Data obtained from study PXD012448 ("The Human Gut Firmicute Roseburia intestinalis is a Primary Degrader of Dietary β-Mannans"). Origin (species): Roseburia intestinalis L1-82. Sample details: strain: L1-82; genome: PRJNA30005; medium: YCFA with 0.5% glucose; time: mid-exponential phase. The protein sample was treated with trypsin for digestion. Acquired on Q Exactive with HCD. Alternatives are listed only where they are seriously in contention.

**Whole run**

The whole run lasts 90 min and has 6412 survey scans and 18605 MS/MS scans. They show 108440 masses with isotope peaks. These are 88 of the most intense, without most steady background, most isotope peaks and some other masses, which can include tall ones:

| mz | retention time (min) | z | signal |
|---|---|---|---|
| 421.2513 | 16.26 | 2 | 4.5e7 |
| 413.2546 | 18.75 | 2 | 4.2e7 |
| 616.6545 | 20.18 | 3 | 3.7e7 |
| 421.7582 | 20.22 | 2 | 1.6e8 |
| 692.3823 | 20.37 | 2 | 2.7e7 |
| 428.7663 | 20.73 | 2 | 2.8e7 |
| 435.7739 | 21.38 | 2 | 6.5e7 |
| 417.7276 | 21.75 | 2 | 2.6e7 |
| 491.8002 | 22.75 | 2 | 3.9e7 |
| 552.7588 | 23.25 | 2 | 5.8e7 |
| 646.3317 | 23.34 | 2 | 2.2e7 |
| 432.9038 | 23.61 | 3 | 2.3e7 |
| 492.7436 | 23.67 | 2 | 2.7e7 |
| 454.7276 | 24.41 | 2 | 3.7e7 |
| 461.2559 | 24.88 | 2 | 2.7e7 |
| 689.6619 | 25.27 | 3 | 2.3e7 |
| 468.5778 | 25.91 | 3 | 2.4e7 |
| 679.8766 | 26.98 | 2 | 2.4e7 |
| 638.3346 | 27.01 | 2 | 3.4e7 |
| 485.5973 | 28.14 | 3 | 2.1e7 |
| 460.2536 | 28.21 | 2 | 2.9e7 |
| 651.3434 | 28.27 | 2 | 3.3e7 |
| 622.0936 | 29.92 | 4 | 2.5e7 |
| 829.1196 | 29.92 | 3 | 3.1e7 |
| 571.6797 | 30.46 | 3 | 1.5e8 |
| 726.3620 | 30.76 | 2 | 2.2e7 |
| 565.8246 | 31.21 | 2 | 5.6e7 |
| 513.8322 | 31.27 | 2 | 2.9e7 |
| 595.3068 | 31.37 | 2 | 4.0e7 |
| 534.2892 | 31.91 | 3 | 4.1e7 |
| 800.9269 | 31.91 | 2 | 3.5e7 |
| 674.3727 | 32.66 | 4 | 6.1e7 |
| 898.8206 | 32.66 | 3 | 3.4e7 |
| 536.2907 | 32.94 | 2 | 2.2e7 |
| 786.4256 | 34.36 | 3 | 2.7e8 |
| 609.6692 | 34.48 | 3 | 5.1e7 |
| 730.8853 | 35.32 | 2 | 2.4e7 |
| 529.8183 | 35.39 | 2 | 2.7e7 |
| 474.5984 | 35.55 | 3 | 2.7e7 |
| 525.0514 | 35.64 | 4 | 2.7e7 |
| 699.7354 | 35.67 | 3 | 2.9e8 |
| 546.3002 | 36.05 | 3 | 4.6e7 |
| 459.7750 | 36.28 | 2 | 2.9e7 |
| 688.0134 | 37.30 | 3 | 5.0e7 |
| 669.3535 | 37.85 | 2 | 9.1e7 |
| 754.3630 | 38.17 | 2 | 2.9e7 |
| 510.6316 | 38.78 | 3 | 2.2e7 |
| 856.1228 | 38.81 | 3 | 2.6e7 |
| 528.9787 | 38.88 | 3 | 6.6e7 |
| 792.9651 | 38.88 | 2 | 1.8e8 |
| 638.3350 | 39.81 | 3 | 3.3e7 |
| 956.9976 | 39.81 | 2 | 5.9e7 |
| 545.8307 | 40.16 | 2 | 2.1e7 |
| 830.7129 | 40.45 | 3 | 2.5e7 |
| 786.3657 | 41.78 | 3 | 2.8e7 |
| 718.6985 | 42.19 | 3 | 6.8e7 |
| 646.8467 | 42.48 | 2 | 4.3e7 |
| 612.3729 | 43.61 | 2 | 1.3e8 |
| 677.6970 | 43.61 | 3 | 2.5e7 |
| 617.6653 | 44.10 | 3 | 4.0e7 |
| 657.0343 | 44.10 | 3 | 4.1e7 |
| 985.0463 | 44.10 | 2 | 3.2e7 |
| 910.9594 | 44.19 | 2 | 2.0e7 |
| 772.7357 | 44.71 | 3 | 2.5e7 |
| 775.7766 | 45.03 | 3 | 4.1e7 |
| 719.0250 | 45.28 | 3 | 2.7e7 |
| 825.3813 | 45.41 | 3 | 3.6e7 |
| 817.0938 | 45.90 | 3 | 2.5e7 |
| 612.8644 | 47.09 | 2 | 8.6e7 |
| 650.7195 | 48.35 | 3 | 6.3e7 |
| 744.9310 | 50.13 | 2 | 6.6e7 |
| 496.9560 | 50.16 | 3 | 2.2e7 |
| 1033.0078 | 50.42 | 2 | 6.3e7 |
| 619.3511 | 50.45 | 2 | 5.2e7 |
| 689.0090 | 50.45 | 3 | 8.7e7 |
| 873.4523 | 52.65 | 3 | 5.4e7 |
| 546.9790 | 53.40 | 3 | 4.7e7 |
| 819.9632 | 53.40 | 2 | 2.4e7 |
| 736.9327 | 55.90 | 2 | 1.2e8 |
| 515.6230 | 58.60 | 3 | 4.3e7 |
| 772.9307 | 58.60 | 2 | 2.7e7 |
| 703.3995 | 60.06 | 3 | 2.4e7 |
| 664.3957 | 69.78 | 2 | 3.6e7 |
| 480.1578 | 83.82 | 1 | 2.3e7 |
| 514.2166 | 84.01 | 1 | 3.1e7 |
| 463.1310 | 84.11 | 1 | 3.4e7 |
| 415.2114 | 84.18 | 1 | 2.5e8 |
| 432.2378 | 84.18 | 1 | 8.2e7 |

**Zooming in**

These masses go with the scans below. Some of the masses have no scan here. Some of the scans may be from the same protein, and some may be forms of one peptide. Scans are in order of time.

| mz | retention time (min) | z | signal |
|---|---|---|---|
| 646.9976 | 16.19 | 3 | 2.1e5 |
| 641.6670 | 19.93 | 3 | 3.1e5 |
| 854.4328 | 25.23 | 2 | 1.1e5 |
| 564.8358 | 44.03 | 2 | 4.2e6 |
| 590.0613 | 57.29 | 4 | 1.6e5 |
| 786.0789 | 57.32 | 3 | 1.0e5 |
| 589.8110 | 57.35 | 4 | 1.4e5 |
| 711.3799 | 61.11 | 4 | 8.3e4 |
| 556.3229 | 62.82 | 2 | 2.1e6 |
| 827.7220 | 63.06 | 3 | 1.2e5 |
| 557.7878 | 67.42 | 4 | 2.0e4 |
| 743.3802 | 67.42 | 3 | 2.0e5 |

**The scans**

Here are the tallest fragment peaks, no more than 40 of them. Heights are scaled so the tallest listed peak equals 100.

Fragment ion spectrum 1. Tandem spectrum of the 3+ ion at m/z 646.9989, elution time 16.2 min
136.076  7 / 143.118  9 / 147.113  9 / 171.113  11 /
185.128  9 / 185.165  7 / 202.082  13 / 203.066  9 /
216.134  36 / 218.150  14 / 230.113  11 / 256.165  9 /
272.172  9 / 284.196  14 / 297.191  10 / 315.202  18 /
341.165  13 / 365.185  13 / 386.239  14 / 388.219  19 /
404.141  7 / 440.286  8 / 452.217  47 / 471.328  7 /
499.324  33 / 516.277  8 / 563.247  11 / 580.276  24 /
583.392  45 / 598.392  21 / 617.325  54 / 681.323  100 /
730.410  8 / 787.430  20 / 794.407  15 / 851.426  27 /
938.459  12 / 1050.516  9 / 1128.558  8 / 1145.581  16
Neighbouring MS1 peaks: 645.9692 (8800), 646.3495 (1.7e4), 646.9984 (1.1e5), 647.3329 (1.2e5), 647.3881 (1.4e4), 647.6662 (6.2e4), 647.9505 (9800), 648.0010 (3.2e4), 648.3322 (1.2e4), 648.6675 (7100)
Sequence: SKVAIVSDSNSGITQSM[Oxidation]AK (99%)
Marked peaks: 143.12 int. VA-CO | 147.11 y1 | 171.11 int. VA | 185.13 int. AI | 202.08 int. SN | 203.07 int. SD | 216.13 b2 | 218.15 y2 | 230.11 int. TQ | 284.20 int. VAI | 297.19 b3-H2O | 315.20 b3 | 341.17 y6++ | 365.19 y3 | 386.24 b4 | 388.22 y4-CH4SO | 404.14 int. SDSN | 452.22 y4 | 471.33 a5 | 499.32 b5 | 516.28 y5-CH4SO | 563.25 y5-NH3 | 580.28 y5 | 598.39 b6 | 617.33 y6-CH4SO | 681.32 y6 | 730.41 y7-CH4SO | 787.43 y8-CH4SO | 794.41 y7 | 851.43 y8 | 938.46 y9 | 1128.56 b12-NH3 | 1145.58 b12

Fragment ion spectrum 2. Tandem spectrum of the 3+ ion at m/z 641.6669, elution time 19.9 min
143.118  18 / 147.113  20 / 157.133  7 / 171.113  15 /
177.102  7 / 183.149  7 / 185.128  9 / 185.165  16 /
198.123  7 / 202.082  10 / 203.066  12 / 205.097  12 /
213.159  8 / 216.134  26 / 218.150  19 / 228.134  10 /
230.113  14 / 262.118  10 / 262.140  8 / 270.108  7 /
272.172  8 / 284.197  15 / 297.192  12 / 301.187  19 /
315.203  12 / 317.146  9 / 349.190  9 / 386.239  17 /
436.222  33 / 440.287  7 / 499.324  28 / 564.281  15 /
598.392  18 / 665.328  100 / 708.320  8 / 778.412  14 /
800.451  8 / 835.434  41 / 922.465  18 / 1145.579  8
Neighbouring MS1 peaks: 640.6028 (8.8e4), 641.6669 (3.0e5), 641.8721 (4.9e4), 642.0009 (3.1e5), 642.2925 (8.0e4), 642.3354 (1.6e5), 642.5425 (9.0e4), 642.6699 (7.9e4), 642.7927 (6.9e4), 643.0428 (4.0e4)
Against scan 1, the neutral mass is about 16.00 Da lighter. Recurring here: scan 1's b2, b3, b4, b5, b6, b12, y1 and y2. Shifted by that mass: that scan's y3 to 349.19, y4 to 436.22, y5 to 564.28, y6 to 665.33, y7 to 778.41.
Sequence: SKVAIVSDSNSGITQSMAK (99%)
Marked peaks: 143.12 int. VA-CO | 147.11 y1 | 157.13 int. AI-CO | 171.11 int. VA | 185.13 int. AI | 185.17 int. IV-CO | 198.12 b2-H2O | 202.08 int. SN | 203.07 int. SD | 213.16 int. IV | 216.13 b2 | 218.15 y2 | 230.11 int. TQ | 284.20 int. VAI | 297.19 b3-H2O | 315.20 b3 | 317.15 int. TQS | 349.19 y3 | 386.24 b4 | 436.22 y4 | 499.32 b5 | 564.28 y5 | 598.39 b6 | 665.33 y6 | 778.41 y7 | 800.45 b8 | 835.43 y8 | 922.47 y9 | 1145.58 b12

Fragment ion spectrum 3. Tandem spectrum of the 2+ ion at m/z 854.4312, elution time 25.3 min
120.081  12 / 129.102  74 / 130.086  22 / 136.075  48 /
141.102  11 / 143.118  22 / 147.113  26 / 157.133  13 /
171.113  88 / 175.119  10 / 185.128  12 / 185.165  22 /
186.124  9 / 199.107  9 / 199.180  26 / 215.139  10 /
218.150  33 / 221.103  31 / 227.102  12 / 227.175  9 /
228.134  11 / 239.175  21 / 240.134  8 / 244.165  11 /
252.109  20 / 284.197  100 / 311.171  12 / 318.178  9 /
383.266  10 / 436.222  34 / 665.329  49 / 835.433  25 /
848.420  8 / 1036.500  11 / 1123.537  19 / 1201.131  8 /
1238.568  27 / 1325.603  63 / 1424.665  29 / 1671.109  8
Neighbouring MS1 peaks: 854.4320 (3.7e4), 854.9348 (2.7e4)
Against scan 2, the neutral mass is about 215.13 Da lighter. The peaks in common include scan 2's y1, y2, y4, y6 and y8. Moved by the same mass: scan 2's b4 to 171.11 (b2 here), b5 to 284.20 (b3 here), b6 to 383.27 (b4 here).
Sequence: VAIVSDSNSGITQSMAK (99%)
Marked peaks: 129.10 y1-H2O | 130.09 y1-NH3 | 143.12 a2 | 147.11 y1 | 157.13 int. AI-CO | 171.11 b2 | 185.13 int. AI | 215.14 int. IT | 218.15 y2 | 284.20 b3 | 383.27 b4 | 436.22 y4 | 665.33 y6 | 835.43 y8 | 1036.50 y10 | 1123.54 y11 | 1238.57 y12 | 1325.60 y13 | 1424.67 y14

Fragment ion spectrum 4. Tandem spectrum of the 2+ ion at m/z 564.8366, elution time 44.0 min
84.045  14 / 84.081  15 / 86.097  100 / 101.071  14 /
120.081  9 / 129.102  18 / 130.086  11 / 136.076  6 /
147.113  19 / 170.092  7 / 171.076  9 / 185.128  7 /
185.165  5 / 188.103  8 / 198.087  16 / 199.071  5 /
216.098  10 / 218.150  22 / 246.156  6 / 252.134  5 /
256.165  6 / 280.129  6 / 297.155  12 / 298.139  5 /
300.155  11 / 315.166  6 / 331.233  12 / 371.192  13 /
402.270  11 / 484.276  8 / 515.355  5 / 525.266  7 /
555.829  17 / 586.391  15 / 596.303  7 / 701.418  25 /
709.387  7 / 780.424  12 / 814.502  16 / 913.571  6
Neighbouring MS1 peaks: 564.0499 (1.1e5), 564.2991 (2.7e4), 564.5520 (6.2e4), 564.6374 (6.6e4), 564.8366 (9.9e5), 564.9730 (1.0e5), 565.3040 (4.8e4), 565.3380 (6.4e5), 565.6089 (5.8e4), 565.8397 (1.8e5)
Sequence: QSVLDALALAK (99%)
Marked peaks: 84.05 imm(Q-NH3) | 84.08 imm(K-NH3) | 86.10 imm(L/I) | 101.07 a1 | 129.10 y1-H2O | 130.09 y1-NH3 | 147.11 y1 | 185.13 int. AL | 188.10 a2 | 198.09 b2-H2O | 199.07 b2-NH3 | 216.10 b2 | 218.15 y2 | 256.17 int. ALA | 297.16 b3-H2O | 298.14 b3-NH3 | 300.16 int. LDA | 315.17 b3 | 331.23 y3 | 371.19 int. DALA | 402.27 y4 | 515.36 y5 | 525.27 b5-H2O | 555.83 parent-H2O++ | 586.39 y6 | 596.30 b6-H2O | 701.42 y7 | 709.39 b7-H2O | 780.42 b8-H2O | 814.50 y8 | 913.57 y9

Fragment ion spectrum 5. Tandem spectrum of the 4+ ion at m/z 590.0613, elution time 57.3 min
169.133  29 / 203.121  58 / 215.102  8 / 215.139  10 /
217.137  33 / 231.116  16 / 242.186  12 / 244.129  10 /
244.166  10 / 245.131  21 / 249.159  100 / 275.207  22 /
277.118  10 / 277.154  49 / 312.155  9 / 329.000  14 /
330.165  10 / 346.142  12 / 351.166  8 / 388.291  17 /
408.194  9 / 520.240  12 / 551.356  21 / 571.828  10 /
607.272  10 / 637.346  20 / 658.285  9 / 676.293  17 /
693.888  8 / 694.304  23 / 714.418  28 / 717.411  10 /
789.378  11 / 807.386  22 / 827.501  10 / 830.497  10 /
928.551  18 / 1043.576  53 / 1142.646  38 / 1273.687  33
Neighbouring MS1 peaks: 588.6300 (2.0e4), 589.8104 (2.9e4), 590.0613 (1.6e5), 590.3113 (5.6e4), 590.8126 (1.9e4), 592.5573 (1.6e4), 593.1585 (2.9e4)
Sequence: DKFESSIYIMVDTLYYLKK selected as M+1 (99%)
Marked peaks: 203.12 int. MV-CO | 215.10 int. VD | 215.14 int. TL | 217.14 int. IM-CO | 231.12 int. MV | 242.19 int. LK | 244.13 b2 | 245.13 int. IM | 249.16 int. IY-CO | 275.21 y2 | 277.12 int. FE | 277.15 int. IY | 312.16 int. DTL-H2O | 330.17 int. DTL | 346.14 int. MVD | 388.29 y3 | 408.19 int. YIM | 520.24 b4 | 551.36 y4 | 571.83 y9++ | 607.27 b5 | 637.35 y10++ | 676.29 b6-H2O | 693.89 y11++ | 694.30 b6 | 714.42 y5 | 789.38 b7-H2O | 807.39 b7 | 827.50 y6 | 928.55 y7 | 1043.58 y8 | 1142.65 y9 | 1273.69 y10

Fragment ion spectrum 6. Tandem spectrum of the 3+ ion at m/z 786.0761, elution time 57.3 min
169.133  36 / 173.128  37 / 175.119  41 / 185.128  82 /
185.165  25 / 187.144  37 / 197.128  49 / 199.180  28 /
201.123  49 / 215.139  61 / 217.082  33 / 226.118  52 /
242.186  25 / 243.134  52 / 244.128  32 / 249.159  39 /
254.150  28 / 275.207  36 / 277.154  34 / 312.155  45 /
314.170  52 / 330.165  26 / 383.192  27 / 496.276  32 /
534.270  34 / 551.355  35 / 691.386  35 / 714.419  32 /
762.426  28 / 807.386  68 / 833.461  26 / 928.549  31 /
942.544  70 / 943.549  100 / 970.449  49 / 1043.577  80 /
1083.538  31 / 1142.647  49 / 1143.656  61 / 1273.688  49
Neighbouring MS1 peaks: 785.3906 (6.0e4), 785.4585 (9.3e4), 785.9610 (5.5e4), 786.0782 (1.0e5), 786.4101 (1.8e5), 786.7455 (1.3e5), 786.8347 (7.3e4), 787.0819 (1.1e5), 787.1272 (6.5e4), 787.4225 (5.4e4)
Sequence: DKFESSIYIMVDTLYYLKK (99%)
Marked peaks: 226.12 b2-H2O | 244.13 b2 | 275.21 y2 | 312.16 int. DTL-H2O | 330.17 int. DTL | 551.36 y4 | 714.42 y5 | 807.39 b7 | 928.55 y7 | 970.45 b8 | 1043.58 y8 | 1083.54 b9 | 1142.65 y9 | 1143.66 y9 13C | 1273.69 y10

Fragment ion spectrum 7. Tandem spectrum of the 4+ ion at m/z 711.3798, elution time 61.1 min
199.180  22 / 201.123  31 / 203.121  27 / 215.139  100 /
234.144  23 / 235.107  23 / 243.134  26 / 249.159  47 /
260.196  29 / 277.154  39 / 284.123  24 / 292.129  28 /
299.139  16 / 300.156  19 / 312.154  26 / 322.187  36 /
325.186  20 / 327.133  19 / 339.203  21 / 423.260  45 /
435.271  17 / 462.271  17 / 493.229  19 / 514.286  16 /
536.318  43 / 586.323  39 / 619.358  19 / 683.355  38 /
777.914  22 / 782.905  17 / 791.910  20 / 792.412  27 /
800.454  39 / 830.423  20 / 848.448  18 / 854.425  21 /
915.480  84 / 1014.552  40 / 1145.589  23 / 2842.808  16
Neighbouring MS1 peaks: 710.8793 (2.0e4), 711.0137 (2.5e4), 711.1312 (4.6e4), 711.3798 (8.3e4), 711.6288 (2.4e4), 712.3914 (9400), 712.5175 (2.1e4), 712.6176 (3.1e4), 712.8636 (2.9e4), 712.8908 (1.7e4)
Sequence: TILERDKFESSIYIMVDTLYYLK selected as M+2 (90%)
Marked peaks: 215.14 b2 | 260.20 y2 | 423.26 y3 | 493.23 int. DTLY | 586.32 y4 | 782.91 b13-H2O++ | 791.91 b13++ | 792.41 b13++ 13C | 800.45 y6 | 848.45 b14++ | 915.48 y7 | 1014.55 y8 | 1145.59 y9

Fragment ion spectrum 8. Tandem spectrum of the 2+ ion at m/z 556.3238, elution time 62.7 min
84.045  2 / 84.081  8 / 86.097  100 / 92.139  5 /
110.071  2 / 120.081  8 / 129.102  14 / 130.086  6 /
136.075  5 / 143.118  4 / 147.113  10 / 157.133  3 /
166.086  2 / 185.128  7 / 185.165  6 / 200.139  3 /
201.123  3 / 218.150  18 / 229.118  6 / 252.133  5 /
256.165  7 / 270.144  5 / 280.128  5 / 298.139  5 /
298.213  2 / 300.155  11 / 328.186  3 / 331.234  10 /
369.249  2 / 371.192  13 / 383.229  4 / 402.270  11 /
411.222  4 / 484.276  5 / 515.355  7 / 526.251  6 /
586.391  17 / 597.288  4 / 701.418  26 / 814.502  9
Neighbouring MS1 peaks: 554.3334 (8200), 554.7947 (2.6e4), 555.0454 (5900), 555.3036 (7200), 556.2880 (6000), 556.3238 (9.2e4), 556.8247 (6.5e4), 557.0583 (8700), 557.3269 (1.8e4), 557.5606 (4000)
Compared with scan 4, the neutral mass is about 17.03 Da lighter. The peaks in common include scan 4's y1, y2, y3, y4, y5, y6, y7 and y8. Shifted by that mass: that scan's b3 to 298.14.
Sequence: [Gln->pyro-Glu]-QSVLDALALAK (99%)
Marked peaks: 84.05 a1 | 84.08 imm(K-NH3) | 86.10 imm(L/I) | 129.10 y1-H2O | 130.09 y1-NH3 | 147.11 y1 | 157.13 int. AL-CO | 185.13 int. AL | 200.14 y2-H2O | 201.12 y2-NH3 | 218.15 y2 | 229.12 int. LD | 256.17 int. ALA | 270.14 a3 | 280.13 b3-H2O | 298.14 b3 | 298.21 int. LAL | 300.16 int. LDA | 328.19 int. VLD | 331.23 y3 | 369.25 int. ALAL | 371.19 int. DALA | 383.23 a4 | 402.27 y4 | 411.22 b4 | 515.36 y5 | 526.25 b5 | 586.39 y6 | 597.29 b6 | 701.42 y7 | 814.50 y8

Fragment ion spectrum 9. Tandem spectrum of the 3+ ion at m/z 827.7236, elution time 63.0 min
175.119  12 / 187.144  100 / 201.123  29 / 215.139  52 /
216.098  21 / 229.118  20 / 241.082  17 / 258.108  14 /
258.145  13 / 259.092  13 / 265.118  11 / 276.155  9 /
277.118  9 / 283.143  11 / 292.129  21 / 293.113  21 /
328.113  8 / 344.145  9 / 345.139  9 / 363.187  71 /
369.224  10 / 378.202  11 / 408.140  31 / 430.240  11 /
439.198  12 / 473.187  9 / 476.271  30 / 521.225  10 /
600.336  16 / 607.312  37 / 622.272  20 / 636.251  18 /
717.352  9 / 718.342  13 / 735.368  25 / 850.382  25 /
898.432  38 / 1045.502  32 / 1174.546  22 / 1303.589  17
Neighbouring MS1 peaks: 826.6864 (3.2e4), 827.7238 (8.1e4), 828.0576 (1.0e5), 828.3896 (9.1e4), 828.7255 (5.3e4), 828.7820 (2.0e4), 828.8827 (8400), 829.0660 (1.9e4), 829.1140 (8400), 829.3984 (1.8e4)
Sequence: TLYEDIDLSQEEFYQMLSEK (99%)
Marked peaks: 187.14 a2 | 201.12 int. LS | 215.14 b2 | 216.10 int. SQ | 229.12 int. DI | 241.08 int. EE-H2O | 258.11 int. QE | 258.15 y2-H2O | 259.09 int. EE | 265.12 int. YE-CO | 276.16 y2 | 277.12 int. EF | 292.13 int. YQ | 293.11 int. YE | 344.15 int. DID | 345.14 int. SQE | 363.19 y3 | 378.20 b3 | 408.14 int. YED | 439.20 int. FYQ | 473.19 int. EDID | 476.27 y4 | 521.23 int. LYED | 607.31 y5 | 622.27 b5 | 717.35 b6-H2O | 718.34 y6-NH3 | 850.38 b7 | 898.43 y7 | 1045.50 y8 | 1174.55 y9 | 1303.59 y10

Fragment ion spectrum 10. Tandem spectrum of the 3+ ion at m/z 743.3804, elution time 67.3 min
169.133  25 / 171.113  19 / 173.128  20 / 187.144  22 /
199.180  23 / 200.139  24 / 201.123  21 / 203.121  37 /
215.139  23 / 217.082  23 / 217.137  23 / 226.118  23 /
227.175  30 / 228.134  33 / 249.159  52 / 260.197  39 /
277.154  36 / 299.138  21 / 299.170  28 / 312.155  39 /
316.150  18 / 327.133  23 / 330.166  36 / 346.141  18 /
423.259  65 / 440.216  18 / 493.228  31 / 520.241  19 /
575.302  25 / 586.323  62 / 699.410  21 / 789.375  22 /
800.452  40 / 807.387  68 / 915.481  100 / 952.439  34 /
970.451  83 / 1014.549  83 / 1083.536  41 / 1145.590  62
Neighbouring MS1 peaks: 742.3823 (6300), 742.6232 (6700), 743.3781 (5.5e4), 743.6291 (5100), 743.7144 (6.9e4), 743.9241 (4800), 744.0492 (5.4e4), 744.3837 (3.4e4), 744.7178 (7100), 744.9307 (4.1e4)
Against scan 6, this peptide measures about 128.09 Da lighter. Recurring here: that scan's b7, b8 and b9. Moved by the same mass: that scan's y4 to 423.26 (y3 here), y5 to 586.32 (y4 here), y7 to 800.45 (y6 here), y8 to 915.48 (y7 here), y9 to 1014.55 (y8 here).
Sequence: DKFESSIYIMVDTLYYLK (99%)
Marked peaks: 173.13 int. SI-CO | 187.14 int. TL-CO | 201.12 int. SI | 215.14 int. TL | 217.08 int. ES | 226.12 b2-H2O | 249.16 int. IY-CO | 260.20 y2 | 277.15 int. IY | 299.14 int. YY-CO | 312.16 int. DTL-H2O | 316.15 int. VDT | 327.13 int. YY | 330.17 int. DTL | 346.14 int. MVD | 423.26 y3 | 440.22 int. LYY | 493.23 int. DTLY | 520.24 b4 | 586.32 y4 | 699.41 y5 | 789.38 b7-H2O | 800.45 y6 | 807.39 b7 | 915.48 y7 | 952.44 b8-H2O | 970.45 b8 | 1014.55 y8 | 1083.54 b9 | 1145.59 y9

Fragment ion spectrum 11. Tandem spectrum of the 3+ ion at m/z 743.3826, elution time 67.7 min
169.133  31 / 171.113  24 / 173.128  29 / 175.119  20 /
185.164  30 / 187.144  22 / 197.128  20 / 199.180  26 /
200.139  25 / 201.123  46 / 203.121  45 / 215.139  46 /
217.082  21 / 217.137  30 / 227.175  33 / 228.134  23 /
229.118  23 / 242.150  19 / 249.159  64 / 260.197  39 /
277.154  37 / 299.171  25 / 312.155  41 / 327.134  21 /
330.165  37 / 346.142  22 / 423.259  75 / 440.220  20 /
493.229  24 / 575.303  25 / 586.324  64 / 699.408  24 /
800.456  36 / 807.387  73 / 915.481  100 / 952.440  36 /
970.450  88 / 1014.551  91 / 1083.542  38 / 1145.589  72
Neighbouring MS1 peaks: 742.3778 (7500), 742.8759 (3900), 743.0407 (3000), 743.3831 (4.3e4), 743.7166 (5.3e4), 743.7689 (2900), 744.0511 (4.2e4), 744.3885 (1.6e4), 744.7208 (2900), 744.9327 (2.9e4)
Same precursor as scan 10 and at about the same time. Recurring here: scan 10's y2, y3, y4, y5, y6, y7, y8 and y9.
Sequence: DKFESSIYIMVDTLYYLK (99%)
Marked peaks: 173.13 int. SI-CO | 187.14 int. TL-CO | 197.13 int. TL-H2O | 201.12 int. SI | 215.14 int. TL | 217.08 int. ES | 249.16 int. IY-CO | 260.20 y2 | 277.15 int. IY | 312.16 int. DTL-H2O | 327.13 int. YY | 330.17 int. DTL | 346.14 int. MVD | 423.26 y3 | 440.22 int. LYY | 493.23 int. DTLY | 586.32 y4 | 699.41 y5 | 800.46 y6 | 807.39 b7 | 915.48 y7 | 952.44 b8-H2O | 970.45 b8 | 1014.55 y8 | 1083.54 b9 | 1145.59 y9

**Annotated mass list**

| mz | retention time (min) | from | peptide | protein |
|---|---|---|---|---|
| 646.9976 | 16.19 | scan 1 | SKVAIVSDSNSGITQSM[Oxidation]AK | DegV domain-containing protein (C7G7Z9) |
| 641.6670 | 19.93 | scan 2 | SKVAIVSDSNSGITQSMAK | DegV domain-containing protein (C7G7Z9) |
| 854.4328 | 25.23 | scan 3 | VAIVSDSNSGITQSMAK | DegV domain-containing protein (C7G7Z9) |
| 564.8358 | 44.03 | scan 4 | QSVLDALALAK | DegV domain-containing protein (C7G7Z9) |
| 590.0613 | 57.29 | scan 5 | DKFESSIYIMVDTLYYLKK selected as M+1 | DegV domain-containing protein (C7G7Z9) |
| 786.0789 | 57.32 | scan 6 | DKFESSIYIMVDTLYYLKK | DegV domain-containing protein (C7G7Z9) |
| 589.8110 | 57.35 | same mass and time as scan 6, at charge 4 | DKFESSIYIMVDTLYYLKK | DegV domain-containing protein (C7G7Z9) |
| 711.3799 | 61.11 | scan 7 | TILERDKFESSIYIMVDTLYYLK selected as M+2 | DegV domain-containing protein (C7G7Z9) |
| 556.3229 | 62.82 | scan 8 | [Gln->pyro-Glu]-QSVLDALALAK | DegV domain-containing protein (C7G7Z9) |
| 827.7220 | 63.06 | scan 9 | TLYEDIDLSQEEFYQMLSEK | DegV domain-containing protein (C7G7Z9) |
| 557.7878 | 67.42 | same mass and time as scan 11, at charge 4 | DKFESSIYIMVDTLYYLK | DegV domain-containing protein (C7G7Z9) |
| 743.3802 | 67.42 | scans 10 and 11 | DKFESSIYIMVDTLYYLK | DegV domain-containing protein (C7G7Z9) |

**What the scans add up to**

- Scans 1, 2, 3, 4, 5, 6, 7, 8, 9, 10 and 11: 7 peptides of DegV domain-containing protein (RIL182_01630, C7G7Z9). These scans cover residues 2-20, 37-56, 124-134 and 144-167 of its 291 residues.